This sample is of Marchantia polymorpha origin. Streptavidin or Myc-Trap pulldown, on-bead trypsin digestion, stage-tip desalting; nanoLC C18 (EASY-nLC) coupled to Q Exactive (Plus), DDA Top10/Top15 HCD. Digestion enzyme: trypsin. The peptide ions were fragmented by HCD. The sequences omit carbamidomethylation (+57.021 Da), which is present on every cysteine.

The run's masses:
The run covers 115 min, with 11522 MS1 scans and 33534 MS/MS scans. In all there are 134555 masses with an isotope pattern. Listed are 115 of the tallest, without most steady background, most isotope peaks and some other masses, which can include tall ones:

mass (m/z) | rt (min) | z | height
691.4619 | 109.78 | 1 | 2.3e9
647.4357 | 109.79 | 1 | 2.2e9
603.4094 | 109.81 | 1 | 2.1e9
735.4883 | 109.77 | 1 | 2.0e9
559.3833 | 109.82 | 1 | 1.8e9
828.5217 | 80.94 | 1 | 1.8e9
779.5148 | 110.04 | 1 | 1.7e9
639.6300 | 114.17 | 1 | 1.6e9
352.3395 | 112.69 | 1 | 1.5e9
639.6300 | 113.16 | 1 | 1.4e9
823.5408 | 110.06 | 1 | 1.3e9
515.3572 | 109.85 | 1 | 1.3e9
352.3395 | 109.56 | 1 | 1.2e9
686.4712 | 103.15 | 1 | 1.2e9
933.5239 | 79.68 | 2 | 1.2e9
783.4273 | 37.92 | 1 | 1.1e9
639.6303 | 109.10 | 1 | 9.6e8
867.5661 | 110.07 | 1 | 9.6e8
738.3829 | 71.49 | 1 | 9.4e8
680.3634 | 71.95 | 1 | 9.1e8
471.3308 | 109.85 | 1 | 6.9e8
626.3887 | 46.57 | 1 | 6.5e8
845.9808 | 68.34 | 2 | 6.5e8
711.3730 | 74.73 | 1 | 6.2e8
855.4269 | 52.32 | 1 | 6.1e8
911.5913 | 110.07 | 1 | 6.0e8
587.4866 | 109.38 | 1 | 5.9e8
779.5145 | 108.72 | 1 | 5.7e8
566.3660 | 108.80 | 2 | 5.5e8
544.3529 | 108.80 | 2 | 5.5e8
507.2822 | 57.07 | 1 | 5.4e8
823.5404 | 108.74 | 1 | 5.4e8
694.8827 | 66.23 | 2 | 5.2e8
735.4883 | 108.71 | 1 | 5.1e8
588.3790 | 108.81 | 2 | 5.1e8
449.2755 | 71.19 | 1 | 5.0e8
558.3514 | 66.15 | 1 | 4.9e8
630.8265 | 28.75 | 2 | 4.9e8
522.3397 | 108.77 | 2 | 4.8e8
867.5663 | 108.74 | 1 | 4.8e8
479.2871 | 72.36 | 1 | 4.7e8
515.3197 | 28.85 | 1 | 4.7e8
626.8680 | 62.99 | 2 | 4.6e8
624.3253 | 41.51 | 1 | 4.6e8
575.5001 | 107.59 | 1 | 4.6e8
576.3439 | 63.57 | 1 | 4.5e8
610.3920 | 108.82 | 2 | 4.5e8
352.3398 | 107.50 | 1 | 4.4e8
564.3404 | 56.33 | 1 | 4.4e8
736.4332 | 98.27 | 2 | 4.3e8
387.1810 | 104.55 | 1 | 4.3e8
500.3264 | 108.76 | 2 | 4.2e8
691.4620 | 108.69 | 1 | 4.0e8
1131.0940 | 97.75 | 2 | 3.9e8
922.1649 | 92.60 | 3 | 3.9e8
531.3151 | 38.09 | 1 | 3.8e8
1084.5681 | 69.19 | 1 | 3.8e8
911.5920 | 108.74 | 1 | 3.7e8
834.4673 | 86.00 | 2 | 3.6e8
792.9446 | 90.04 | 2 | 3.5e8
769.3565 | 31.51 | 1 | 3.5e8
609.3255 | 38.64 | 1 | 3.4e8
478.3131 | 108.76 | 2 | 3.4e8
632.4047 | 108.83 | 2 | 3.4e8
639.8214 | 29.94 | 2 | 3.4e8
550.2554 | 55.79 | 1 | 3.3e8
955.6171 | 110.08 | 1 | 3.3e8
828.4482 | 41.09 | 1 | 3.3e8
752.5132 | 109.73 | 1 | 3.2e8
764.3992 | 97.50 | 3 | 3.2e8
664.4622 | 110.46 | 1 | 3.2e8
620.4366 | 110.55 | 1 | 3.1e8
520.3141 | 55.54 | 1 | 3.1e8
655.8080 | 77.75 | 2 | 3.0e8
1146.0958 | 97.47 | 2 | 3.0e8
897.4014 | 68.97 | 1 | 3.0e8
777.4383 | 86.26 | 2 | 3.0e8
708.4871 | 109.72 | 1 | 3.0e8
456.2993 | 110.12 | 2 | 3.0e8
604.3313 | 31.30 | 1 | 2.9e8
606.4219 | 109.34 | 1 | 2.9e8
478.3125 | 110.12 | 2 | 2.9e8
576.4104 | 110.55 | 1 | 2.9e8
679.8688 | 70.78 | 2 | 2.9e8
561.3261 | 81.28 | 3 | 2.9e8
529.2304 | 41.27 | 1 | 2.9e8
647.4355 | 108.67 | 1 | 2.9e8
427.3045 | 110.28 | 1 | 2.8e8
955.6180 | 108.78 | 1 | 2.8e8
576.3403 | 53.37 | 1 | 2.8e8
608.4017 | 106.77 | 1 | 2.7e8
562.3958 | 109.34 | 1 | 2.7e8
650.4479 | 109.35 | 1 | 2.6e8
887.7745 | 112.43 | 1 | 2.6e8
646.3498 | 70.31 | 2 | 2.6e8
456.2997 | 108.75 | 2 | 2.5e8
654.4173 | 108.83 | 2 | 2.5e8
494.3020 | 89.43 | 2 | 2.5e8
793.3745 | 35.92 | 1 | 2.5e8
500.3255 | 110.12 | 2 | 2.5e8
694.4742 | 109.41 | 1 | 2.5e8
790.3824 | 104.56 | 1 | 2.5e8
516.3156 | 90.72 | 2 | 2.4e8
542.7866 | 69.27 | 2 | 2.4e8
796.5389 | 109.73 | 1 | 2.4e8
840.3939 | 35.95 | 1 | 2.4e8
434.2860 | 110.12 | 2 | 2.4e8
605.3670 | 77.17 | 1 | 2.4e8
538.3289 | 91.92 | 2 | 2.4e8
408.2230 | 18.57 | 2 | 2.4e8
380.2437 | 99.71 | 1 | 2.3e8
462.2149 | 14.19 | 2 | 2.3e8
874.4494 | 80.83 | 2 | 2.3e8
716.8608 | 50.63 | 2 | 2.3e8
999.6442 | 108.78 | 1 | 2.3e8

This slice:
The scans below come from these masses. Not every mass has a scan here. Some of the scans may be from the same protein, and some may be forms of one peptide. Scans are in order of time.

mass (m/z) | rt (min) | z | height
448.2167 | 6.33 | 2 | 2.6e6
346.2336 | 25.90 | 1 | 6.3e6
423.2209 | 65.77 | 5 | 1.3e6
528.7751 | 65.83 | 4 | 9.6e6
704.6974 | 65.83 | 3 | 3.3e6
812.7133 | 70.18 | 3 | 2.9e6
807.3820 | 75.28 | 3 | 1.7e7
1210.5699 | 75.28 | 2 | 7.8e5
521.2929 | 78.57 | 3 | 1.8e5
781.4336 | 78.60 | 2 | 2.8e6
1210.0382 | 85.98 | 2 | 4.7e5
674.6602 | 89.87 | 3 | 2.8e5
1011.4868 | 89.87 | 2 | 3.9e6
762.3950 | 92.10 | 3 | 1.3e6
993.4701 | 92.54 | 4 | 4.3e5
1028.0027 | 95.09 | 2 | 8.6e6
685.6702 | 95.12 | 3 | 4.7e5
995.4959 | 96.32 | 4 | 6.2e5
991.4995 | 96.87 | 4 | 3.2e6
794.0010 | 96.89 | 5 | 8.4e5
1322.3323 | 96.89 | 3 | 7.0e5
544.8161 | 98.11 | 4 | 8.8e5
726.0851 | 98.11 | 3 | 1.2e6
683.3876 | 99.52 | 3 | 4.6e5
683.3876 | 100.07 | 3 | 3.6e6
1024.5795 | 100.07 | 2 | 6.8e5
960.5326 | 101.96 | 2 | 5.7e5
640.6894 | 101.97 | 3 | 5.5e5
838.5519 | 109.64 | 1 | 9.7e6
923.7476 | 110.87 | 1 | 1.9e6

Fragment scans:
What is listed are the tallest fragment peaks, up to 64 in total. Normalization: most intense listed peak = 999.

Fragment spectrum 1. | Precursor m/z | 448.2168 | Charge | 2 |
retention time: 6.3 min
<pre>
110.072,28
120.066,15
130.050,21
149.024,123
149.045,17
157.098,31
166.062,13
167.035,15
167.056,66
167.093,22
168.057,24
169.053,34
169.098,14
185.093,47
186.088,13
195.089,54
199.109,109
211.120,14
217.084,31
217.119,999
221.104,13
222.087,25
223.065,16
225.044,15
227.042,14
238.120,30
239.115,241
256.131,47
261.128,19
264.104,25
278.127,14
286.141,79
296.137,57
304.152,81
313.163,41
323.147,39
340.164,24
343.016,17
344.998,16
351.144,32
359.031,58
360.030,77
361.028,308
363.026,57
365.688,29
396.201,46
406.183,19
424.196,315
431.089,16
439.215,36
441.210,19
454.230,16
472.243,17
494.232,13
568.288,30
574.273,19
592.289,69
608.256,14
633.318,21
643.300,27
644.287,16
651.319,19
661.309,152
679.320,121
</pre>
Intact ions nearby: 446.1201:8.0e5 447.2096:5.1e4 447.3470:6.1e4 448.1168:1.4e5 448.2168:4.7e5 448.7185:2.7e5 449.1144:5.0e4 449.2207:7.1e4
Hits:
- THGQPASPT, 0.99
From: Adenylosuccinate lyase (AXG93_2752s1670, A0A176VV32)
Peak assignments: 120.066 is y1, 217.119 is y2, 304.152 is y3, 472.243 is y5, 239.115 is b2, 296.137 is b3, 424.196 is b4, 261.128 is b5++, 592.289 is b6, 679.320 is b7, 340.164 is b7++, 199.109 is y2-H2O, 286.141 is y3-H2O, 454.230 is y5-H2O, 221.104 is b2-H2O, 278.127 is b3-H2O, 406.183 is b4-H2O, 574.273 is b6-H2O, 661.309 is b7-H2O, 211.120 is a2, 396.201 is a4, 439.215 is parent-H2O++, 157.098 is internal-SP-CO, 167.093 is internal-HG-CO, 169.098 is internal-PA, 185.093 is internal-SP, 186.088 is internal-GQ, 195.089 is internal-HG, 238.120 is internal-PAS-H2O, 256.131 is internal-PAS, 323.147 is internal-HGQ, 110.072 is imm H

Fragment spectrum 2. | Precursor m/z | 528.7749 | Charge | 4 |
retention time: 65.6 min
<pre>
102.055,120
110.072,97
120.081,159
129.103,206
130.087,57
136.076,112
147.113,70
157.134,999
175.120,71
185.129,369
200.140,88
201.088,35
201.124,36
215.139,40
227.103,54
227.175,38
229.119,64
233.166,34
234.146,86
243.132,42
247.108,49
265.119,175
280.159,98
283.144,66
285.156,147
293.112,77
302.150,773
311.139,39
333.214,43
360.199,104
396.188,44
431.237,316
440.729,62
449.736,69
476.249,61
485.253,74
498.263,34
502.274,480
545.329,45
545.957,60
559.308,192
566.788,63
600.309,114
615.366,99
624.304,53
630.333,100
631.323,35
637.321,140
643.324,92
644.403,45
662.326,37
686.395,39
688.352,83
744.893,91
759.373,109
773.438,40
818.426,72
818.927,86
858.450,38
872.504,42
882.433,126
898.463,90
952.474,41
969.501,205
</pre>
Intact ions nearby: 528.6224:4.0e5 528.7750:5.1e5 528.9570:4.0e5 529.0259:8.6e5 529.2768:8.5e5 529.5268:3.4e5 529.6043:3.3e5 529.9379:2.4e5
Hits:
- AIEYFLKDHLGEHPEVSK, 0.99
From: Adenylosuccinate lyase (AXG93_2752s1670, A0A176VV32)
Peak assignments: 147.113 is y1, 234.146 is y2, 333.214 is y3, 559.308 is y5, 280.159 is y5++, 882.433 is y8, 498.263 is y9++, 566.788 is y10++, 688.352 is y12++, 744.893 is y13++, 818.426 is y14++, 545.957 is y14+++, 600.309 is y15+++, 643.324 is y16+++, 185.129 is b2, 624.304 is b5, 129.103 is y1-H2O, 130.087 is y1-NH3, 157.134 is a2, 201.124 is internal-EV-CO, 215.139 is internal-IE-CO, 227.103 is internal-PE, 229.119 is internal-EV, 243.132 is internal-IE, 265.119 is internal-EY-CO, 283.144 is internal-YF-CO, 293.112 is internal-EY, 311.139 is internal-YF, 102.055 is imm E, 110.072 is imm H, 120.081 is imm F, 136.076 is imm Y, 818.927 is y14++ 13C
Likely also present: QLRLEEEAIAAANR, 3+, precursor 528.62. Ions: 175.120 is y1, 360.199 is y3, 431.237 is y4, 502.274 is y5, 686.395 is y7, 898.463 is b7, 969.501 is b8

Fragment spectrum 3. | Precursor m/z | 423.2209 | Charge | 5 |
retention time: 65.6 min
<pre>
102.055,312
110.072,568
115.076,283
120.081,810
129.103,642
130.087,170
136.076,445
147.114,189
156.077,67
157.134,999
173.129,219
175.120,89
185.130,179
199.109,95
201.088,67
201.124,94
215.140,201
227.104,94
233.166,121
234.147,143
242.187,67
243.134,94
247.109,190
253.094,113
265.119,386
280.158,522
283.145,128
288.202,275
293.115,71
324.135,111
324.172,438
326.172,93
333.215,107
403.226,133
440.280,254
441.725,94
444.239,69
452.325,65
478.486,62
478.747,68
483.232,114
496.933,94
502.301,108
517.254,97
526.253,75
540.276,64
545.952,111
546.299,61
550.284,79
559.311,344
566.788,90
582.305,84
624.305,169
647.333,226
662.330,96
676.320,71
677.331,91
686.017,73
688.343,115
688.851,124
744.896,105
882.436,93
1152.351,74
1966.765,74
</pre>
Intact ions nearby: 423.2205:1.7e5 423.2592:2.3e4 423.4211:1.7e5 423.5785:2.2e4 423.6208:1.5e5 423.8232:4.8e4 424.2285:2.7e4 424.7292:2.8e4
Same neutral mass as scan 2, in a different charge state and at about the same time. Recurring here: scan 2's y3, y5, y5++, y8, y10++, y12++, y13++ and y14+++.
Hits:
- AIEYFLKDHLGEHPEVSK, 0.99
From: Adenylosuccinate lyase (AXG93_2752s1670, A0A176VV32)
Peak assignments: 147.114 is y1, 234.147 is y2, 333.215 is y3, 559.311 is y5, 280.158 is y5++, 882.436 is y8, 441.725 is y8++, 566.788 is y10++, 688.343 is y12++, 744.896 is y13++, 496.933 is y13+++, 545.952 is y14+++, 185.130 is b2, 624.305 is b5, 129.103 is y1-H2O, 130.087 is y1-NH3, 444.239 is y4-H2O, 550.284 is b9-H2O++, 157.134 is a2, 199.109 is internal-PE-CO, 215.140 is internal-IE-CO, 227.104 is internal-PE, 242.187 is internal-LK, 243.134 is internal-IE, 253.094 is internal-DH, 265.119 is internal-EY-CO, 293.115 is internal-EY, 326.172 is internal-PEV, 102.055 is imm E, 110.072 is imm H, 120.081 is imm F, 136.076 is imm Y

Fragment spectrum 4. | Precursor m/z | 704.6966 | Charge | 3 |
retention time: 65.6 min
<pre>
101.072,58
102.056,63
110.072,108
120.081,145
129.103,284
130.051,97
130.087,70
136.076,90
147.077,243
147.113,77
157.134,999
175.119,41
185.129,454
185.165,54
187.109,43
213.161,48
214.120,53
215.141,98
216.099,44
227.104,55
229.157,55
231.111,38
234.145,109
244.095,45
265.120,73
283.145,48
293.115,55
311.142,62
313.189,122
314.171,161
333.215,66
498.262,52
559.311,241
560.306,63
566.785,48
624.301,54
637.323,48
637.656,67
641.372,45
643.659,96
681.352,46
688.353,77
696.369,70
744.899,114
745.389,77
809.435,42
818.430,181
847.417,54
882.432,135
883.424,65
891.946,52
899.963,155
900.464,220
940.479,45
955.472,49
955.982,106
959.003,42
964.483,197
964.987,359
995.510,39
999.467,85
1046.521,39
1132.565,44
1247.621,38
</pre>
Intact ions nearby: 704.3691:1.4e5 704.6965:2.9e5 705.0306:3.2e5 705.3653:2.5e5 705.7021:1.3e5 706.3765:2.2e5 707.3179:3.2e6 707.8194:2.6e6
The same neutral mass as scan 3, at another charge and at about the same time. The peaks in common include scan 3's y1, y2, y3, y5, y8, y10++, y12++ and y13++.
Hits:
- AIEYFLKDHLGEHPEVSK, 0.99
From: Adenylosuccinate lyase (AXG93_2752s1670, A0A176VV32)
Peak assignments: 147.113 is y1, 234.145 is y2, 333.215 is y3, 559.311 is y5, 696.369 is y6, 882.432 is y8, 995.510 is y9, 498.262 is y9++, 1132.565 is y10, 566.785 is y10++, 1247.621 is y11, 688.353 is y12++, 744.899 is y13++, 818.430 is y14++, 899.963 is y15++, 964.483 is y16++, 185.129 is b2, 314.171 is b3, 624.301 is b5, 129.103 is y1-H2O, 130.087 is y1-NH3, 809.435 is y14-H2O++, 955.472 is y16-H2O++, 955.982 is y16-NH3++, 157.134 is a2, 187.109 is internal-VS, 227.104 is internal-PE, 265.120 is internal-EY-CO, 283.145 is internal-YF-CO, 293.115 is internal-EY, 311.142 is internal-YF, 102.056 is imm E, 110.072 is imm H, 120.081 is imm F, 136.076 is imm Y, 900.464 is y15++ 13C, 964.987 is y16++ 13C

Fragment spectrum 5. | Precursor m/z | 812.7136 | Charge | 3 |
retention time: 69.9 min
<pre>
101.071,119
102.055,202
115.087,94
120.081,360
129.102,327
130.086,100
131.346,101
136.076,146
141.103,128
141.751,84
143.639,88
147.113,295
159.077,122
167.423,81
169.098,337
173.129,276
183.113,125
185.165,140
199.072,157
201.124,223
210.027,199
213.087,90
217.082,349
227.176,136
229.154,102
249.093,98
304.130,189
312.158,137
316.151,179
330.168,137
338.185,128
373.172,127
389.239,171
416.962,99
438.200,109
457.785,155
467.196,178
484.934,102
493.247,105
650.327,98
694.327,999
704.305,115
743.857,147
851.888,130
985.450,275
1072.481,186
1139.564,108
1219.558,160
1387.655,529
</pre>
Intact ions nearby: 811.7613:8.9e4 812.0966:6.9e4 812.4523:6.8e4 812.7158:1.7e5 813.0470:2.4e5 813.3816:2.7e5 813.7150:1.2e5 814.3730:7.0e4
Hits:
- LSEM[Oxidation]TGVSEVPAFSSDAHADLEK, 0.90
From: Adenylosuccinate lyase (AXG93_2752s1670, A0A176VV32)
Peak assignments: 147.113 is y1, 389.239 is y3, 985.450 is y9, 1072.481 is y10, 1219.558 is y11, 1387.655 is y13, 694.327 is y13++, 743.857 is y14++, 851.888 is y16++, 201.124 is b2, 330.168 is b3, 129.102 is y1-H2O, 130.086 is y1-NH3, 183.113 is b2-H2O, 312.158 is b3-H2O, 173.129 is a2, 141.103 is internal-PA-CO, 159.077 is internal-TG, 169.098 is internal-PA, 199.072 is internal-SE-H2O, 217.082 is internal-SE, 316.151 is internal-VSE, 373.172 is internal-GVSE, 102.055 is imm E, 120.081 is imm F

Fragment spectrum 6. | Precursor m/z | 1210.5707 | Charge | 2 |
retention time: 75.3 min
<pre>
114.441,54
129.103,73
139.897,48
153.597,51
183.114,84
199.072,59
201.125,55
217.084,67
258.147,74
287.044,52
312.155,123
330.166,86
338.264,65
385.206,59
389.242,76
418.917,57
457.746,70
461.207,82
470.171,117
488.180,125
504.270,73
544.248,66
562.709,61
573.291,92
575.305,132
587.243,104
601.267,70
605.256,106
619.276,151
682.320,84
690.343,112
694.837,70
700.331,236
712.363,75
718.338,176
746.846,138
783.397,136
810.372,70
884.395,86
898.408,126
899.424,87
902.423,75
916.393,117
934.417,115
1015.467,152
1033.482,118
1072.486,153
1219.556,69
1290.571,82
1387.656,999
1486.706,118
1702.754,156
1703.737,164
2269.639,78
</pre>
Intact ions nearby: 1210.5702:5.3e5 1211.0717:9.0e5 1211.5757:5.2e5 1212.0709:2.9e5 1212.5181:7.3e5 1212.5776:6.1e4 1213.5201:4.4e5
Relative to scan 5, the neutral mass is about 15.99 Da lighter. Shared peaks include that scan's b2, b3, y3, y10, y11 and y13.
Hits:
- LSEMTGVSEVPAFSSDAHADLEK, 0.99
From: Adenylosuccinate lyase (AXG93_2752s1670, A0A176VV32)
Peak assignments: 389.242 is y3, 504.270 is y4, 575.305 is y5, 712.363 is y6, 783.397 is y7, 1072.486 is y10, 1219.556 is y11, 1290.571 is y12, 1387.656 is y13, 1486.706 is y14, 201.125 is b2, 330.166 is b3, 461.207 is b4, 619.276 is b6, 718.338 is b7, 934.417 is b9, 1033.482 is b10, 129.103 is y1-H2O, 258.147 is y2-H2O, 183.114 is b2-H2O, 312.155 is b3-H2O, 544.248 is b5-H2O, 601.267 is b6-H2O, 700.331 is b7-H2O, 916.393 is b9-H2O, 1015.467 is b10-H2O, 199.072 is internal-SE-H2O, 217.084 is internal-SE, 605.256 is internal-PAFSSD

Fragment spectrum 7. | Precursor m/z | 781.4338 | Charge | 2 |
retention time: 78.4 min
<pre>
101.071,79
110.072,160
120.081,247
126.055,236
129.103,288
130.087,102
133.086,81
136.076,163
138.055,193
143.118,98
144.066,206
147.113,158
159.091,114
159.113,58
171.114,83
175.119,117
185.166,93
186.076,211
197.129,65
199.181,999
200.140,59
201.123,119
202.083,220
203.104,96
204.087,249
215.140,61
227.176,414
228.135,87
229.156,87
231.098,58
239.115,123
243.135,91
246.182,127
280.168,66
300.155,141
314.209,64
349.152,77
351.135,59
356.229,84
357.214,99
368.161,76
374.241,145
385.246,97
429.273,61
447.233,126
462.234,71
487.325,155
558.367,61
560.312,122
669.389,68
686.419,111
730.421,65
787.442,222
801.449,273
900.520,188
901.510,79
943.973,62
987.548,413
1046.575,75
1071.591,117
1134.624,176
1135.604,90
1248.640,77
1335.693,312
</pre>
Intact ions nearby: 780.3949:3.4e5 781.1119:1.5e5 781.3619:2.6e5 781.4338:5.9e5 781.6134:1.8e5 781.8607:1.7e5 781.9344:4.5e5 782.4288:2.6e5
Hits:
- IISNFSVDQALQVK, 0.99
From: Adenylosuccinate lyase (AXG93_2752s1670, A0A176VV32)
Peak assignments: 147.113 is y1, 246.182 is y2, 374.241 is y3, 487.325 is y4, 558.367 is y5, 686.419 is y6, 801.449 is y7, 900.520 is y8, 987.548 is y9, 1134.624 is y10, 1335.693 is y12, 227.176 is b2, 314.209 is b3, 129.103 is y1-H2O, 130.087 is y1-NH3, 229.156 is y2-NH3, 356.229 is y3-H2O, 357.214 is y3-NH3, 669.389 is y6-NH3, 199.181 is a2, 200.140 is internal-QV-CO, 201.123 is internal-IS, 202.083 is internal-SN, 228.135 is internal-QV, 349.152 is internal-SNF, 462.234 is internal-ISNF, 101.071 is imm Q, 120.081 is imm F

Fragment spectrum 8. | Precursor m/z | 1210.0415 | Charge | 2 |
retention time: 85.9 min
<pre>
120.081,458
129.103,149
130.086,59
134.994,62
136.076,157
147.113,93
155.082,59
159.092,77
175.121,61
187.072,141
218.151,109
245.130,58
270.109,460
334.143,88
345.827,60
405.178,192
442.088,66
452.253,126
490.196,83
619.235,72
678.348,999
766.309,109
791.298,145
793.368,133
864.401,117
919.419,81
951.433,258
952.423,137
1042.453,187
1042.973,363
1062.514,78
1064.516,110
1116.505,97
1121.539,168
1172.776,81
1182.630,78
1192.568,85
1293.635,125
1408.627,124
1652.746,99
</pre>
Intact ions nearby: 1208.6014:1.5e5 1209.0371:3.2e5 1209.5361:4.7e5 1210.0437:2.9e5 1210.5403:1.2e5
Hits:
- GEFPGDYGWDTAGLSADPESFAK picked at isotope +2, 0.99
From: Chlorophyll a-b binding protein, chloroplastic (AXG93_1062s1170, A0A176W6J9)
Peak assignments: 147.113 is y1, 218.151 is y2, 452.253 is y4, 678.348 is y6, 793.368 is y7, 864.401 is y8, 951.433 is y9, 1064.516 is y10, 1121.539 is y11, 1192.568 is y12, 1293.635 is y13, 1042.453 is y20++, 187.072 is b2, 334.143 is b3, 766.309 is b7, 129.103 is y1-H2O, 130.086 is y1-NH3, 155.082 is internal-PG, 245.130 is internal-FP, 270.109 is internal-PGD, 490.196 is internal-PGDYG, 120.081 is imm F, 136.076 is imm Y, 159.092 is imm W

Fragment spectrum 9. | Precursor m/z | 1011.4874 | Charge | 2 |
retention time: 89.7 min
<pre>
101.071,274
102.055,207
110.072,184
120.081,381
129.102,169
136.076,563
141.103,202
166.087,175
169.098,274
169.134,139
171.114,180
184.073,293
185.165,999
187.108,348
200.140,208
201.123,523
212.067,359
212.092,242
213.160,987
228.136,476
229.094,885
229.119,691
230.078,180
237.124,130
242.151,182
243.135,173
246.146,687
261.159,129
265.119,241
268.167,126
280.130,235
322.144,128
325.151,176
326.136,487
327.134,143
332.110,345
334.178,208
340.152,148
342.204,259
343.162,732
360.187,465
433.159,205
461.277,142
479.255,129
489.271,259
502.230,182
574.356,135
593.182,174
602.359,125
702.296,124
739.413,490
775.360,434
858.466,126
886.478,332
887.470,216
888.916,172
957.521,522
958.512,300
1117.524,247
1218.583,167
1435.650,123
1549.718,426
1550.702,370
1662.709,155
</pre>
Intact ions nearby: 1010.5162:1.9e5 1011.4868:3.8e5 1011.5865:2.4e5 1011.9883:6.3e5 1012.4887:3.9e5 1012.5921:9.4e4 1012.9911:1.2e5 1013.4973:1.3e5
Hits:
- VLEFIHFACTSEDINNL, 0.99
From: Adenylosuccinate lyase (AXG93_2752s1670, A0A176VV32)
Peak assignments: 246.146 is y2, 360.187 is y3, 213.160 is b2, 342.204 is b3, 489.271 is b4, 602.359 is b5, 739.413 is b6, 886.478 is b7, 957.521 is b8, 479.255 is b8++, 1218.583 is b10, 1549.718 is b13, 775.360 is b13++, 888.916 is b15++, 228.136 is y2-H2O, 229.119 is y2-NH3, 343.162 is y3-NH3, 702.296 is y12-NH3++, 185.165 is a2, 461.277 is a4, 229.094 is internal-NN, 243.135 is internal-LE, 261.159 is internal-FI, 332.110 is internal-SED, 433.159 is internal-TSED, 102.055 is imm E, 110.072 is imm H, 120.081 is imm F

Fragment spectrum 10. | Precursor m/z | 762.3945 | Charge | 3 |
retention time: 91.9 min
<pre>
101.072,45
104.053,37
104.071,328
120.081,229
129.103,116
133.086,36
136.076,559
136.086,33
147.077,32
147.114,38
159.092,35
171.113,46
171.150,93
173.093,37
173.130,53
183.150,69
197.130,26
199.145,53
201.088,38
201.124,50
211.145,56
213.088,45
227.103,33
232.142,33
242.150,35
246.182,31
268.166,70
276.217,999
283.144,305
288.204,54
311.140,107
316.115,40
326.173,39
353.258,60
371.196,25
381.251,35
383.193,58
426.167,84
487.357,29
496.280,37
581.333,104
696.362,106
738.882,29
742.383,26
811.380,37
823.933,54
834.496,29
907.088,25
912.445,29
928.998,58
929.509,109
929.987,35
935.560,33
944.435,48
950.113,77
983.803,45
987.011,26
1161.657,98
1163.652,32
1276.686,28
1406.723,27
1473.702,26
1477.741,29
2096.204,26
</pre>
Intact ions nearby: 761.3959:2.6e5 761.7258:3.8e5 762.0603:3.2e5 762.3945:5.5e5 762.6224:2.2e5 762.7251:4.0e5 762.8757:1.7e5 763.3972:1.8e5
Hits:
- YFDPLGLAEDPETFAELKVK picked at isotope +3, 0.99
From: Chlorophyll a-b binding protein, chloroplastic (AXG93_1062s1170, A0A176W6J9)
Peak assignments: 147.114 is y1, 246.182 is y2, 487.357 is y4, 834.496 is y7, 935.560 is y8, 1161.657 is y10, 581.333 is y10++, 1276.686 is y11, 738.882 is y13++, 823.933 is y15++, 928.998 is y17++, 311.140 is b2, 426.167 is b3, 129.103 is y1-H2O, 283.144 is a2, 242.150 is internal-GLA, 268.166 is internal-PLG, 316.115 is internal-AED, 326.173 is internal-DPL, 371.196 is internal-GLAE, 381.251 is internal-PLGL, 383.193 is internal-DPLG, 120.081 is imm F, 136.076 is imm Y

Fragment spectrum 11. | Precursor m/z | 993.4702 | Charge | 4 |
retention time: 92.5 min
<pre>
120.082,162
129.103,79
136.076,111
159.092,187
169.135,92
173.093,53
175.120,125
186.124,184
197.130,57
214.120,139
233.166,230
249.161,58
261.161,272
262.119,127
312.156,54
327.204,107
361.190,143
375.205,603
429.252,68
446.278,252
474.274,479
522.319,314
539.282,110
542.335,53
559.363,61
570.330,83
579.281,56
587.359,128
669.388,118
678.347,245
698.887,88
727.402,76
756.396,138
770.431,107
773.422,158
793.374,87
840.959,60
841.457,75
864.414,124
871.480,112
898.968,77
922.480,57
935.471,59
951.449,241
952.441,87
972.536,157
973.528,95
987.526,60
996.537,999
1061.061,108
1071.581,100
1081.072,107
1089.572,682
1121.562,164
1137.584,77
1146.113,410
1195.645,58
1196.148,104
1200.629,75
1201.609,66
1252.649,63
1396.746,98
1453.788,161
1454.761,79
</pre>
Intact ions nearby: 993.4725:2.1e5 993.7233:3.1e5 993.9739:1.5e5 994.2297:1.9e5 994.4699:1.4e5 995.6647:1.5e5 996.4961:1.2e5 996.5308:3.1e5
Hits:
- YLGPFSAQTPSYLKGEFPGDYGWDTAGLSADPESFAK picked at isotope +1, 0.60
From: Chlorophyll a-b binding protein, chloroplastic (AXG93_1062s1170, A0A176W6J9), if the peptide is right
Peak assignments: 678.347 is y6, 793.374 is y7, 951.449 is y9, 1121.562 is y11, 864.414 is b8, 129.103 is y1-H2O, 935.471 is b17-NH3++, 249.161 is a2, 120.082 is imm F, 136.076 is imm Y, 159.092 is imm W

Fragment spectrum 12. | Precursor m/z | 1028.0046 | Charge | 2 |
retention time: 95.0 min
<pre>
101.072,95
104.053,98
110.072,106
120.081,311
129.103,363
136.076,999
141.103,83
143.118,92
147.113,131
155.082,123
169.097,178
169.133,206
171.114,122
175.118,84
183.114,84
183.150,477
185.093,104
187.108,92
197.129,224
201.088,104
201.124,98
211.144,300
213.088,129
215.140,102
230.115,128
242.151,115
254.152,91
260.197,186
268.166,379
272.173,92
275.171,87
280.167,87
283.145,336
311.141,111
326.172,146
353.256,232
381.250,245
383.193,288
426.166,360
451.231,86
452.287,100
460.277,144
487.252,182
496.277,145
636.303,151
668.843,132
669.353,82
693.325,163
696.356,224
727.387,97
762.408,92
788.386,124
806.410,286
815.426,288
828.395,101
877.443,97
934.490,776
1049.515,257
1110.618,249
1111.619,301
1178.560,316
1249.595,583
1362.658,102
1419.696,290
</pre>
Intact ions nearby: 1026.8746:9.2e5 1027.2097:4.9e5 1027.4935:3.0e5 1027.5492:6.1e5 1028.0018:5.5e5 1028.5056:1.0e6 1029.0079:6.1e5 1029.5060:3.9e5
Hits:
- YFDPLGLAEDPETFAELK, 0.99
From: Chlorophyll a-b binding protein, chloroplastic (AXG93_1062s1170, A0A176W6J9)
Peak assignments: 147.113 is y1, 260.197 is y2, 460.277 is y4, 934.490 is y8, 1049.515 is y9, 1178.560 is y10, 1249.595 is y11, 1419.696 is y13, 815.426 is y15++, 311.141 is b2, 426.166 is b3, 636.303 is b5, 693.325 is b6, 806.410 is b7, 877.443 is b8, 129.103 is y1-H2O, 283.145 is a2, 143.118 is internal-LG-CO, 171.114 is internal-LG, 183.150 is internal-PL-CO, 185.093 is internal-DP-CO, 201.088 is internal-AE, 211.144 is internal-PL, 213.088 is internal-DP, 242.151 is internal-GLA, 268.166 is internal-PLG, 326.172 is internal-DPL, 381.250 is internal-PLGL, 383.193 is internal-DPLG, 452.287 is internal-PLGLA, 120.081 is imm F, 136.076 is imm Y

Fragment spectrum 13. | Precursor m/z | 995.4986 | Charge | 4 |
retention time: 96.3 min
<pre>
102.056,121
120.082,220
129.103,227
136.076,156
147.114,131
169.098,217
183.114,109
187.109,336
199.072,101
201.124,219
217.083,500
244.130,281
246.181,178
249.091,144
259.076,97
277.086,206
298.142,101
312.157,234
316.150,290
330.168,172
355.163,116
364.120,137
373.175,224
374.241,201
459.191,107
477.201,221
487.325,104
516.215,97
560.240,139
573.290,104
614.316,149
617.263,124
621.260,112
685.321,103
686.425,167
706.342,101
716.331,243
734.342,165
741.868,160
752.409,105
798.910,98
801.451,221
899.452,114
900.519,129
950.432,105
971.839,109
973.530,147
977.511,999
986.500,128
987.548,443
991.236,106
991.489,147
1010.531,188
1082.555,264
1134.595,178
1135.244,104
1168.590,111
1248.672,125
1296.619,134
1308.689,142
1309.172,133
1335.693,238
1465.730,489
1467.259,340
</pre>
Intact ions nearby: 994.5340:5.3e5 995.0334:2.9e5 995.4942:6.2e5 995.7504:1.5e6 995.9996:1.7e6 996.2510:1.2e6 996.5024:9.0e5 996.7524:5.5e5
Compared with scan 5, this peptide measures about 1542.85 Da heavier. Recurring here: scan 5's b2, b3 and y1. Moved by the same mass, divided by the ion's charge: scan 5's y13++ to 1465.730 (y27++ here).
Hits:
- LSEM[Oxidation]TGVSEVPAFSSDAHADLEKIISNFSVDQALQVK, 0.99
From: Adenylosuccinate lyase (AXG93_2752s1670, A0A176VV32)
Peak assignments: 147.114 is y1, 246.181 is y2, 374.241 is y3, 487.325 is y4, 686.425 is y6, 801.451 is y7, 900.519 is y8, 987.548 is y9, 1248.672 is y11, 1335.693 is y12, 752.409 is y20+++, 1465.730 is y27++, 977.511 is y27+++, 1010.531 is y28+++, 1082.555 is y30+++, 201.124 is b2, 330.168 is b3, 477.201 is b4, 734.342 is b7, 950.432 is b9, 129.103 is y1-H2O, 183.114 is b2-H2O, 312.157 is b3-H2O, 459.191 is b4-H2O, 560.240 is b5-H2O, 617.263 is b6-H2O, 716.331 is b7-H2O, 991.236 is parent-NH3++++, 169.098 is internal-PA, 187.109 is internal-VS, 199.072 is internal-SE-H2O, 217.083 is internal-SE, 244.130 is internal-GVS, 249.091 is internal-M[Oxidation]T, 259.076 is internal-EM[Oxidation]-H2O, 277.086 is internal-EM[Oxidation], 298.142 is internal-VSE-H2O, 316.150 is internal-VSE, 364.120 is internal-SEM[Oxidation], 373.175 is internal-GVSE, 102.056 is imm E, 120.082 is imm F, 991.489 is parent-NH3++++ 13C

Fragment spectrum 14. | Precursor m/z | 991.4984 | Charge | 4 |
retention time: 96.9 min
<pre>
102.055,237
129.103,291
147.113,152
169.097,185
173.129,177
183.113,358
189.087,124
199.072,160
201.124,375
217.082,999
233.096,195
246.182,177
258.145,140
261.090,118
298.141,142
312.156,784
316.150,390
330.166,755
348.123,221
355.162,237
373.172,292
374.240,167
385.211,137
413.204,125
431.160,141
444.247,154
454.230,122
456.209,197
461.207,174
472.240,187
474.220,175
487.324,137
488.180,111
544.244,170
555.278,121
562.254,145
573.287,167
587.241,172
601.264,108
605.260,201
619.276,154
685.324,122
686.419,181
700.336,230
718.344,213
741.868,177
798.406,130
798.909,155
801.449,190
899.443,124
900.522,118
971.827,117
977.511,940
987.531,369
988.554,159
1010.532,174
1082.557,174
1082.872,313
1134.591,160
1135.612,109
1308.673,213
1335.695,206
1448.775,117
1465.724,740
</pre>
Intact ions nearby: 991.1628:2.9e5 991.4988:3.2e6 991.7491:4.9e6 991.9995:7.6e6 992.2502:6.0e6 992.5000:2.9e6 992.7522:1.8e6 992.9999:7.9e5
Against scan 13, this peptide measures about 16.00 Da lighter. Shared peaks include that scan's y4, y6, y7, y8, y12, y27+++, y28+++ and y30+++. Shifted by that mass: scan 13's b4 to 461.207, b7 to 718.344.
Hits:
- LSEMTGVSEVPAFSSDAHADLEKIISNFSVDQALQVK, 0.99
From: Adenylosuccinate lyase (AXG93_2752s1670, A0A176VV32)
Peak assignments: 147.113 is y1, 246.182 is y2, 374.240 is y3, 487.324 is y4, 686.419 is y6, 801.449 is y7, 900.522 is y8, 1335.695 is y12, 1448.775 is y13, 977.511 is y27+++, 1010.532 is y28+++, 1082.557 is y30+++, 201.124 is b2, 330.166 is b3, 461.207 is b4, 562.254 is b5, 619.276 is b6, 718.344 is b7, 129.103 is y1-H2O, 183.113 is b2-H2O, 312.156 is b3-H2O, 544.244 is b5-H2O, 601.264 is b6-H2O, 700.336 is b7-H2O, 173.129 is a2, 169.097 is internal-PA, 189.087 is internal-SE-CO, 199.072 is internal-SE-H2O, 217.082 is internal-SE, 233.096 is internal-MT, 258.145 is internal-EK, 261.090 is internal-EM, 298.141 is internal-VSE-H2O, 316.150 is internal-VSE, 348.123 is internal-SEM, 373.172 is internal-GVSE, 413.204 is internal-SEVP, 605.260 is internal-PAFSSD, 102.055 is imm E

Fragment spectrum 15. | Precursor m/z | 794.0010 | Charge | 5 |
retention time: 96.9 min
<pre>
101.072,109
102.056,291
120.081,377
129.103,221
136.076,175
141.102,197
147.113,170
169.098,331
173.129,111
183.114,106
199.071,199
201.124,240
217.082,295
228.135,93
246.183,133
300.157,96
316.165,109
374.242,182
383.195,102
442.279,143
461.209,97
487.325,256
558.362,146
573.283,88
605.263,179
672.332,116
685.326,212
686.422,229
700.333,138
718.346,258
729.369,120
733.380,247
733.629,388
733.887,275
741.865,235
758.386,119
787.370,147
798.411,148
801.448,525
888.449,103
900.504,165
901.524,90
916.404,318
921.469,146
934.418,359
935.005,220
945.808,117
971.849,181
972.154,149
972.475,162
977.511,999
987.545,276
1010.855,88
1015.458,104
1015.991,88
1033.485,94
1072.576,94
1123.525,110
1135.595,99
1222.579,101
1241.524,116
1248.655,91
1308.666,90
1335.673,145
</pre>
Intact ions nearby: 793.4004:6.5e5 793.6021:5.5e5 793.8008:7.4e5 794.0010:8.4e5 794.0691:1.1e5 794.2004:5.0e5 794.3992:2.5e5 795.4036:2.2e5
Hits:
- LSEMTGVSEVPAFSSDAHADLEKIISNFSVDQALQVK picked at isotope +3, 0.90
From: Adenylosuccinate lyase (AXG93_2752s1670, A0A176VV32)
Peak assignments: 147.113 is y1, 246.183 is y2, 374.242 is y3, 487.325 is y4, 558.362 is y5, 686.422 is y6, 801.448 is y7, 900.504 is y8, 987.545 is y9, 1248.655 is y11, 1335.673 is y12, 921.469 is y25+++, 977.511 is y27+++, 201.124 is b2, 461.209 is b4, 718.346 is b7, 934.418 is b9, 1033.485 is b10, 129.103 is y1-H2O, 183.114 is b2-H2O, 700.333 is b7-H2O, 787.370 is b8-H2O, 916.404 is b9-H2O, 1015.458 is b10-H2O, 173.129 is a2, 141.102 is internal-PA-CO, 169.098 is internal-PA, 199.071 is internal-SE-H2O, 217.082 is internal-SE, 228.135 is internal-QV, 300.157 is internal-ADL, 316.165 is internal-PAF, 101.072 is imm Q, 102.056 is imm E, 120.081 is imm F

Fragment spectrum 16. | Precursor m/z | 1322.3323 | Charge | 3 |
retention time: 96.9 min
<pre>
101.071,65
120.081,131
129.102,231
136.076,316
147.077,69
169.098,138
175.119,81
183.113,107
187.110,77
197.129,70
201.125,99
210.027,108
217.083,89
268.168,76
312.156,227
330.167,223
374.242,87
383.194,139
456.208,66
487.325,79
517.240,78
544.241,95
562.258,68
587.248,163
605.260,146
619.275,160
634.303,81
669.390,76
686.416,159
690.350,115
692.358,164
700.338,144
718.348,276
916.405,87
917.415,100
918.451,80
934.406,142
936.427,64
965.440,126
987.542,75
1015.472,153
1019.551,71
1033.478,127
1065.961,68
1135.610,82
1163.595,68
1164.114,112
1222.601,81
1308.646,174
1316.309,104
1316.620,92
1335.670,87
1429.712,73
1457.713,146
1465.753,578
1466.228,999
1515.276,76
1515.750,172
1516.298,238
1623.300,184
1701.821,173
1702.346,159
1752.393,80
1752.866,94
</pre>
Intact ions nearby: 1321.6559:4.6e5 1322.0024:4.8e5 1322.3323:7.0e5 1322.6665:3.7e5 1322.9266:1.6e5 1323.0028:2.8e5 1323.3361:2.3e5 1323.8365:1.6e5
Hits:
- LSEMTGVSEVPAFSSDAHADLEKIISNFSVDQALQVK picked at isotope +2, 0.90
From: Adenylosuccinate lyase (AXG93_2752s1670, A0A176VV32)
Peak assignments: 374.242 is y3, 487.325 is y4, 686.416 is y6, 987.542 is y9, 1335.670 is y12, 1465.753 is y27++, 1515.276 is y28++, 1623.300 is y30++, 201.125 is b2, 330.167 is b3, 562.258 is b5, 619.275 is b6, 718.348 is b7, 934.406 is b9, 1033.478 is b10, 129.102 is y1-H2O, 669.390 is y6-NH3, 183.113 is b2-H2O, 312.156 is b3-H2O, 544.241 is b5-H2O, 700.338 is b7-H2O, 916.405 is b9-H2O, 1015.472 is b10-H2O, 690.350 is a7, 268.168 is internal-VPA, 605.260 is internal-PAFSSD, 101.071 is imm Q, 120.081 is imm F, 917.415 is b9-H2O 13C

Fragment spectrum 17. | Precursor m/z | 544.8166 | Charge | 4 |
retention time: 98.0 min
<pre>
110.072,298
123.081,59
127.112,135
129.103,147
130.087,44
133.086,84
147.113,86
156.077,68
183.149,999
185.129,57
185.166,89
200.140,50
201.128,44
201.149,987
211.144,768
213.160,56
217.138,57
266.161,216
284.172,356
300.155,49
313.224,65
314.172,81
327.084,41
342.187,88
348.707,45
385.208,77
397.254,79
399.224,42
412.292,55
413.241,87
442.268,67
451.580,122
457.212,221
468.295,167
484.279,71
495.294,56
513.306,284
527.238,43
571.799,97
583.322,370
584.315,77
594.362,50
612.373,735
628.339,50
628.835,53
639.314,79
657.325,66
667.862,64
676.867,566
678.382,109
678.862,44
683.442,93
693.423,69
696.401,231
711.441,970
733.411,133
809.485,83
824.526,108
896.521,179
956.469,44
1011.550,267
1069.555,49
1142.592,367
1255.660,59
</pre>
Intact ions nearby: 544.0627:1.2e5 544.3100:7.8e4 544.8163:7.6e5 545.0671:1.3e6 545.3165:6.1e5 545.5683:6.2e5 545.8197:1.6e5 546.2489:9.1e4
Hits:
- KALEAVVLPLMDSLIDAIHK, 0.99
From: Adenylosuccinate lyase (AXG93_2752s1670, A0A176VV32)
Peak assignments: 147.113 is y1, 284.172 is y2, 397.254 is y3, 468.295 is y4, 583.322 is y5, 696.401 is y6, 348.707 is y6++, 809.485 is y7, 896.521 is y8, 1011.550 is y9, 1142.592 is y10, 571.799 is y10++, 628.339 is y11++, 676.867 is y12++, 451.580 is y12+++, 733.411 is y13++, 200.140 is b2, 313.224 is b3, 442.268 is b4, 513.306 is b5, 612.373 is b6, 711.441 is b7, 824.526 is b8, 129.103 is y1-H2O, 130.087 is y1-NH3, 266.161 is y2-H2O, 667.862 is y12-H2O++, 495.294 is b5-H2O, 594.362 is b6-H2O, 693.423 is b7-H2O, 683.442 is a7, 183.149 is internal-LP-CO, 185.129 is internal-AL, 185.166 is internal-VL-CO, 211.144 is internal-LP, 213.160 is internal-VL, 300.155 is internal-EAV, 314.172 is internal-ALE, 342.187 is internal-PLM, 385.208 is internal-ALEA, 399.224 is internal-EAVV, 413.241 is internal-LEAV, 457.212 is internal-PLMD, 657.325 is internal-PLMDSL, 110.072 is imm H, 628.835 is y11++ 13C

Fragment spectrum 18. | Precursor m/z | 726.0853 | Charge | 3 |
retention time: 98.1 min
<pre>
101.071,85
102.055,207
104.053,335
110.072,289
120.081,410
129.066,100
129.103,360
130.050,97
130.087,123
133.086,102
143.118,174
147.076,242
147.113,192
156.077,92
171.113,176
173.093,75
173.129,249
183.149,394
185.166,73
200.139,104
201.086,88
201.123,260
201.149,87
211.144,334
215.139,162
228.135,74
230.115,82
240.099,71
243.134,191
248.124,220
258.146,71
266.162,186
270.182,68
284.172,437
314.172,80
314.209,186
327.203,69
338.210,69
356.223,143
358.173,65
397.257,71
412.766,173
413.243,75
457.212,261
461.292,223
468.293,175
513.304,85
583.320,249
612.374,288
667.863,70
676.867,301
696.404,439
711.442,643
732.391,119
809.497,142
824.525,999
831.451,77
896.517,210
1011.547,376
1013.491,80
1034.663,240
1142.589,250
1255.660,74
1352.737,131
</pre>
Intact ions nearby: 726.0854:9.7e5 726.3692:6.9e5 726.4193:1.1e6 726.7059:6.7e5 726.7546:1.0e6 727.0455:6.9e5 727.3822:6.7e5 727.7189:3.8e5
Same neutral mass as scan 17, in a different charge state and at about the same time. Shared peaks include scan 17's y4, y5, y6, y7, y8, y9, y10 and y12++.
Hits:
- KALEAVVLPLMDSLIDAIHK, 0.99
From: Adenylosuccinate lyase (AXG93_2752s1670, A0A176VV32)
Peak assignments: 147.113 is y1, 284.172 is y2, 397.257 is y3, 468.293 is y4, 583.320 is y5, 696.404 is y6, 809.497 is y7, 896.517 is y8, 1011.547 is y9, 1142.589 is y10, 1352.737 is y12, 676.867 is y12++, 200.139 is b2, 513.304 is b5, 612.374 is b6, 711.442 is b7, 356.223 is b7++, 824.525 is b8, 412.766 is b8++, 461.292 is b9++, 1034.663 is b10, 129.103 is y1-H2O, 130.087 is y1-NH3, 266.162 is y2-H2O, 667.863 is y12-H2O++, 143.118 is internal-AV-CO, 171.113 is internal-AV, 173.093 is internal-EA-CO, 173.129 is internal-SL-CO, 183.149 is internal-LP-CO, 201.086 is internal-EA, 201.123 is internal-SL, 211.144 is internal-LP, 215.139 is internal-LE-CO, 243.134 is internal-LE, 270.182 is internal-AVV, 314.172 is internal-ALE, 314.209 is internal-SLI, 413.243 is internal-LEAV, 457.212 is internal-PLMD, 102.055 is imm E, 104.053 is imm M, 110.072 is imm H

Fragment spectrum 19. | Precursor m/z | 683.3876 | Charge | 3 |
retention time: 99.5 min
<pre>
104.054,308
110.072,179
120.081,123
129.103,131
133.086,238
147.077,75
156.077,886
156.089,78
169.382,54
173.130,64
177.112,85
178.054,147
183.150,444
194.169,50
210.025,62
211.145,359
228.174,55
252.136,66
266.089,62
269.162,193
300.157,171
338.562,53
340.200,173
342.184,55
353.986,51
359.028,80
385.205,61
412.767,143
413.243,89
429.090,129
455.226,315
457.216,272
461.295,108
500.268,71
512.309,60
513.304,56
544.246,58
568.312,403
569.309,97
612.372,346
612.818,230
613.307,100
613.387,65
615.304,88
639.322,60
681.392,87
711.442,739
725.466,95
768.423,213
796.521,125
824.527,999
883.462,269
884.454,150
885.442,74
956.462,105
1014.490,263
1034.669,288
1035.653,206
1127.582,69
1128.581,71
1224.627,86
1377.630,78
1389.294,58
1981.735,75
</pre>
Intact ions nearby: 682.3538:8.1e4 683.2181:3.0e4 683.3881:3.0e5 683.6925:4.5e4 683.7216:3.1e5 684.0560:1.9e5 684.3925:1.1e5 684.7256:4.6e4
Against scan 18, the neutral mass is about 128.09 Da lighter. Recurring here: that scan's b5, b6, b7, b8, b8++, b9++ and b10. Shifted by that mass: scan 18's y2 to 156.077 (y1 here), y3 to 269.162 (y2 here), y4 to 340.200 (y3 here), y5 to 455.226 (y4 here), y6 to 568.312 (y5 here).
Hits:
- KALEAVVLPLMDSLIDAIH, 0.99
From: Adenylosuccinate lyase (AXG93_2752s1670, A0A176VV32)
Peak assignments: 156.077 is y1, 269.162 is y2, 340.200 is y3, 455.226 is y4, 568.312 is y5, 681.392 is y6, 768.423 is y7, 883.462 is y8, 1014.490 is y9, 1127.582 is y10, 1224.627 is y11, 612.818 is y11++, 513.304 is b5, 612.372 is b6, 711.442 is b7, 824.527 is b8, 412.767 is b8++, 461.295 is b9++, 1034.669 is b10, 183.150 is internal-LP-CO, 211.145 is internal-LP, 300.157 is internal-EAV, 342.184 is internal-PLM, 413.243 is internal-LEAV, 457.216 is internal-PLMD, 544.246 is internal-PLMDS, 104.054 is imm M, 110.072 is imm H, 1128.581 is y10 13C

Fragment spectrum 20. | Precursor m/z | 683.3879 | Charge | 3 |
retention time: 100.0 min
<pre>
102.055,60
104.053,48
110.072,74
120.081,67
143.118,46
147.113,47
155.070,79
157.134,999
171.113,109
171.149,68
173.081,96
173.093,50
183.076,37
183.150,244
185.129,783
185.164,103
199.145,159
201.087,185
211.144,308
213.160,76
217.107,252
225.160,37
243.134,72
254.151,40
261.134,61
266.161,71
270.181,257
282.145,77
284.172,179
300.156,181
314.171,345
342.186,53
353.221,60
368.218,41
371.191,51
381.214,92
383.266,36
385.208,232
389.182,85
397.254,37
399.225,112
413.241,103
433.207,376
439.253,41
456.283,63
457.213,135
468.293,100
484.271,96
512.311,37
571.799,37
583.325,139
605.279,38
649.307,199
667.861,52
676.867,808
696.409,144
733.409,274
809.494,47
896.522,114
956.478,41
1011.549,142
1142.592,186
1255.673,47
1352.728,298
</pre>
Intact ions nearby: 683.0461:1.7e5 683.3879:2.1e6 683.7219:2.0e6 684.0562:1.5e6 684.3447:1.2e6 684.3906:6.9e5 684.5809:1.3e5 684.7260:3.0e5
Against scan 18, this peptide measures about 128.09 Da lighter. The peaks in common include scan 18's y4, y5, y6, y7, y8, y9, y10 and y12++. Shifted by that mass: scan 18's b5 to 385.208 (b4 here).
Hits:
- ALEAVVLPLMDSLIDAIHK, 0.99
From: Adenylosuccinate lyase (AXG93_2752s1670, A0A176VV32)
Peak assignments: 147.113 is y1, 284.172 is y2, 397.254 is y3, 468.293 is y4, 583.325 is y5, 696.409 is y6, 809.494 is y7, 896.522 is y8, 1011.549 is y9, 1142.592 is y10, 571.799 is y10++, 1255.673 is y11, 676.867 is y12++, 733.409 is y13++, 185.129 is b2, 314.171 is b3, 385.208 is b4, 266.161 is y2-H2O, 667.861 is y12-H2O++, 157.134 is a2, 143.118 is internal-AV-CO, 171.113 is internal-AV, 171.149 is internal-VV-CO, 173.093 is internal-EA-CO, 183.076 is internal-EA-H2O, 183.150 is internal-LP-CO, 185.164 is internal-VL-CO, 199.145 is internal-VV, 201.087 is internal-EA, 211.144 is internal-LP, 213.160 is internal-VL, 243.134 is internal-LE, 270.181 is internal-AVV, 282.145 is internal-EAV-H2O, 300.156 is internal-EAV, 342.186 is internal-PLM, 383.266 is internal-AVVL, 399.225 is internal-EAVV, 413.241 is internal-LEAV, 457.213 is internal-PLMD, 102.055 is imm E, 104.053 is imm M, 110.072 is imm H

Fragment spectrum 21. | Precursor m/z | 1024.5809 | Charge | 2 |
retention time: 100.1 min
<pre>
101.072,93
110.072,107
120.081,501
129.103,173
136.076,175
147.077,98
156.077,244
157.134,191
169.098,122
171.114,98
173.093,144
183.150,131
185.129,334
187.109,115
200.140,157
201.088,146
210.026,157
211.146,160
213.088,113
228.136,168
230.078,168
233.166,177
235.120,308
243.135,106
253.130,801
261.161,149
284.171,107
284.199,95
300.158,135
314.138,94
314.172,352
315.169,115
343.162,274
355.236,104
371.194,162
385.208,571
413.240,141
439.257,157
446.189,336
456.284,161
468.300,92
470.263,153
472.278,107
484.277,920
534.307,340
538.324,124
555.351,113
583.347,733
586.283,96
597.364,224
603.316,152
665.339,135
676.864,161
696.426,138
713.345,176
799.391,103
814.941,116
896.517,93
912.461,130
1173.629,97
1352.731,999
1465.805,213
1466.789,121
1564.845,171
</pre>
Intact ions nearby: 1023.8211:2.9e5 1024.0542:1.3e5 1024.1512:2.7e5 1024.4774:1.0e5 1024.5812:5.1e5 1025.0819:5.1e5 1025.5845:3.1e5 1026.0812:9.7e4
Same neutral mass as scan 20, in a different charge state and at about the same time. The peaks in common include that scan's b2, b3, b4, y2, y4, y8 and y12++.
Hits:
- ALEAVVLPLMDSLIDAIHK, 0.99
From: Adenylosuccinate lyase (AXG93_2752s1670, A0A176VV32)
Peak assignments: 284.171 is y2, 468.300 is y4, 896.517 is y8, 676.864 is y12++, 185.129 is b2, 314.172 is b3, 385.208 is b4, 484.277 is b5, 583.347 is b6, 696.426 is b7, 1352.731 is b13, 1465.805 is b14, 129.103 is y1-H2O, 157.134 is a2, 456.284 is a5, 555.351 is a6, 300.158 is internal-EAV, 413.240 is internal-LEAV, 110.072 is imm H

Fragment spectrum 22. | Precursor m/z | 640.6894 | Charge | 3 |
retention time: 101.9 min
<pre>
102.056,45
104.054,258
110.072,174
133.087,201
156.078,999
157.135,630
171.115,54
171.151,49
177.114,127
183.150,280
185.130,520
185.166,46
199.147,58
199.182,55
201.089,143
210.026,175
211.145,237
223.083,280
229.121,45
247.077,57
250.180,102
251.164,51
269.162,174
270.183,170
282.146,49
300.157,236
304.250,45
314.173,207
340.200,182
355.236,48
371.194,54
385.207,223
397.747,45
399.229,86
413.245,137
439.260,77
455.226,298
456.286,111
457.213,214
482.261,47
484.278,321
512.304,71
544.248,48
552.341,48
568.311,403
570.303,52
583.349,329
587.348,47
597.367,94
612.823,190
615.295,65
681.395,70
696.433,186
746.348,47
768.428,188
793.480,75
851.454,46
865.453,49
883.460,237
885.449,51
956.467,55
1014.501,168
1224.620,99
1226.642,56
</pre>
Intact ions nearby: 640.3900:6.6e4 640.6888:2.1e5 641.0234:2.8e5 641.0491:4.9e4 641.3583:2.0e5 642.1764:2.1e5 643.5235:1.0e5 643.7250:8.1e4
Against scan 19, this peptide measures about 128.09 Da lighter. The peaks in common include scan 19's y4, y5, y6, y7, y8, y9, y11 and y11++. Moved by the same mass: scan 19's b5 to 385.207 (b4 here), b6 to 484.278 (b5 here), b7 to 583.349 (b6 here), b8 to 696.433 (b7 here).
Hits:
- ALEAVVLPLMDSLIDAIH, 0.99
From: Adenylosuccinate lyase (AXG93_2752s1670, A0A176VV32)
Peak assignments: 156.078 is y1, 269.162 is y2, 340.200 is y3, 455.226 is y4, 568.311 is y5, 681.395 is y6, 768.428 is y7, 883.460 is y8, 1014.501 is y9, 1224.620 is y11, 612.823 is y11++, 185.130 is b2, 314.173 is b3, 385.207 is b4, 484.278 is b5, 583.349 is b6, 696.433 is b7, 793.480 is b8, 865.453 is y8-H2O, 157.135 is a2, 456.286 is a5, 171.115 is internal-AV, 171.151 is internal-VV-CO, 183.150 is internal-LP-CO, 199.147 is internal-VV, 201.089 is internal-EA, 211.145 is internal-LP, 229.121 is internal-ID, 247.077 is internal-MD, 270.183 is internal-AVV, 282.146 is internal-EAV-H2O, 300.157 is internal-EAV, 399.229 is internal-EAVV, 413.245 is internal-LEAV, 457.213 is internal-PLMD, 544.248 is internal-PLMDS, 102.056 is imm E, 104.054 is imm M, 110.072 is imm H

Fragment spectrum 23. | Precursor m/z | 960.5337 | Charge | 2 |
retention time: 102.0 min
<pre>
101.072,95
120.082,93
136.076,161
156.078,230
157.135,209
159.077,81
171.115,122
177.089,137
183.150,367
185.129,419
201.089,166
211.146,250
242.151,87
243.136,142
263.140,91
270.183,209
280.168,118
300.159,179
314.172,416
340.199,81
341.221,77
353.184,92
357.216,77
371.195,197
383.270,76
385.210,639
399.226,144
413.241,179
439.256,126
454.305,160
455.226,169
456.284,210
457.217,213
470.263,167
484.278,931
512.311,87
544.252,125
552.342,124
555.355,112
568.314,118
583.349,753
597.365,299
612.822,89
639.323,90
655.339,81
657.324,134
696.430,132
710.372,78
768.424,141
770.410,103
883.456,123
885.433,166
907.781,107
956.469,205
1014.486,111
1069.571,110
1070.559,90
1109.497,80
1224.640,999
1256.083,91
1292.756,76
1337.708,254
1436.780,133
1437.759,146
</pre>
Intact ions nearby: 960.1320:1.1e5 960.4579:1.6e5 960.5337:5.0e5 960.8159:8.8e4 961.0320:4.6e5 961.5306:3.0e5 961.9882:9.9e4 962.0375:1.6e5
The same neutral mass as scan 22, at another charge and at about the same time. Shared peaks include scan 22's y3, y4, y5, y7, y8, y9, y11 and y11++.
Hits:
- ALEAVVLPLMDSLIDAIH, 0.99
From: Adenylosuccinate lyase (AXG93_2752s1670, A0A176VV32)
Peak assignments: 156.078 is y1, 340.199 is y3, 455.226 is y4, 568.314 is y5, 768.424 is y7, 883.456 is y8, 1014.486 is y9, 1224.640 is y11, 612.822 is y11++, 1337.708 is y12, 1436.780 is y13, 185.129 is b2, 314.172 is b3, 385.210 is b4, 484.278 is b5, 583.349 is b6, 696.430 is b7, 157.135 is a2, 357.216 is a4, 456.284 is a5, 555.355 is a6, 171.115 is internal-AV, 183.150 is internal-LP-CO, 201.089 is internal-EA, 211.146 is internal-LP, 243.136 is internal-LE, 270.183 is internal-AVV, 300.159 is internal-EAV, 383.270 is internal-AVVL, 399.226 is internal-EAVV, 413.241 is internal-LEAV, 457.217 is internal-PLMD

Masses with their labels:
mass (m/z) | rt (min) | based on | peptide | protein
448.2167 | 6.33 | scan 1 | THGQPASPT | Adenylosuccinate lyase (A0A176VV32)
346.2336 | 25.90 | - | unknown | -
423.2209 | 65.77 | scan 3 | AIEYFLKDHLGEHPEVSK | Adenylosuccinate lyase (A0A176VV32)
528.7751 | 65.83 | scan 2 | AIEYFLKDHLGEHPEVSK | Adenylosuccinate lyase (A0A176VV32)
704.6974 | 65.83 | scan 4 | AIEYFLKDHLGEHPEVSK | Adenylosuccinate lyase (A0A176VV32)
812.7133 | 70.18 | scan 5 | LSEM[Oxidation]TGVSEVPAFSSDAHADLEK | Adenylosuccinate lyase (A0A176VV32)
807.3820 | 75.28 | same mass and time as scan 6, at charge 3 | LSEMTGVSEVPAFSSDAHADLEK | Adenylosuccinate lyase (A0A176VV32)
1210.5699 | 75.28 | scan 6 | LSEMTGVSEVPAFSSDAHADLEK | Adenylosuccinate lyase (A0A176VV32)
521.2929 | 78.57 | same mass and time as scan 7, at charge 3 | IISNFSVDQALQVK | Adenylosuccinate lyase (A0A176VV32)
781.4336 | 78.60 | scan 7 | IISNFSVDQALQVK | Adenylosuccinate lyase (A0A176VV32)
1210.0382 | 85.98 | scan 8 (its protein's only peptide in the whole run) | GEFPGDYGWDTAGLSADPESFAK picked at isotope +2 | Chlorophyll a-b binding protein, chloroplastic (A0A176W6J9) (rests on one peptide)
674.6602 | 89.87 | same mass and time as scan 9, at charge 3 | VLEFIHFACTSEDINNL | Adenylosuccinate lyase (A0A176VV32)
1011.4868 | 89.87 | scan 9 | VLEFIHFACTSEDINNL | Adenylosuccinate lyase (A0A176VV32)
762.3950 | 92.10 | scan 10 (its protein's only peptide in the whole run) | YFDPLGLAEDPETFAELKVK picked at isotope +3 | Chlorophyll a-b binding protein, chloroplastic (A0A176W6J9) (rests on one peptide)
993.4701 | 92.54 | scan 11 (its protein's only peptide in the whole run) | YLGPFSAQTPSYLKGEFPGDYGWDTAGLSADPESFAK picked at isotope +1 (uncertain) | Chlorophyll a-b binding protein, chloroplastic (A0A176W6J9), if the peptide is right (rests on one peptide)
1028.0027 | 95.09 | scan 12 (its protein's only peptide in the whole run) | YFDPLGLAEDPETFAELK | Chlorophyll a-b binding protein, chloroplastic (A0A176W6J9) (rests on one peptide)
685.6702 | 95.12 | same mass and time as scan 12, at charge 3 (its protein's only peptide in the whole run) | YFDPLGLAEDPETFAELK | Chlorophyll a-b binding protein, chloroplastic (A0A176W6J9) (rests on one peptide)
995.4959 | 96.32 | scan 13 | LSEM[Oxidation]TGVSEVPAFSSDAHADLEKIISNFSVDQALQVK | Adenylosuccinate lyase (A0A176VV32)
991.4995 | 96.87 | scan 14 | LSEMTGVSEVPAFSSDAHADLEKIISNFSVDQALQVK | Adenylosuccinate lyase (A0A176VV32)
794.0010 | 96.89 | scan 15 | LSEMTGVSEVPAFSSDAHADLEKIISNFSVDQALQVK picked at isotope +3 | Adenylosuccinate lyase (A0A176VV32)
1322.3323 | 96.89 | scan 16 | LSEMTGVSEVPAFSSDAHADLEKIISNFSVDQALQVK picked at isotope +2 | Adenylosuccinate lyase (A0A176VV32)
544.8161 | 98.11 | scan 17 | KALEAVVLPLMDSLIDAIHK | Adenylosuccinate lyase (A0A176VV32)
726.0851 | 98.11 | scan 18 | KALEAVVLPLMDSLIDAIHK | Adenylosuccinate lyase (A0A176VV32)
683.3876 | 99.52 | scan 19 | KALEAVVLPLMDSLIDAIH | Adenylosuccinate lyase (A0A176VV32)
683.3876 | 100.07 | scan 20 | ALEAVVLPLMDSLIDAIHK | Adenylosuccinate lyase (A0A176VV32)
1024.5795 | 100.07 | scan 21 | ALEAVVLPLMDSLIDAIHK | Adenylosuccinate lyase (A0A176VV32)
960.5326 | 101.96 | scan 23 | ALEAVVLPLMDSLIDAIH | Adenylosuccinate lyase (A0A176VV32)
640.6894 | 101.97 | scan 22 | ALEAVVLPLMDSLIDAIH | Adenylosuccinate lyase (A0A176VV32)
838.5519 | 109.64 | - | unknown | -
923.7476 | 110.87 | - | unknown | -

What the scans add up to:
- Scans 1, 2, 3, 4, 5, 6, 7, 9, 13, 14, 15, 16, 17, 18, 19, 20, 21, 22 and 23: 10 peptides of Adenylosuccinate lyase (AXG93_2752s1670, A0A176VV32). These scans cover residues 142-178, 190-224, 232-251 and 265-273 of its 551 residues.
- Scans 8, 10 and 12: 3 peptides of Chlorophyll a-b binding protein, chloroplastic (AXG93_1062s1170, A0A176W6J9). These scans cover residues 96-118 and 220-239 of its 292 residues. Scan 11 may belong here too.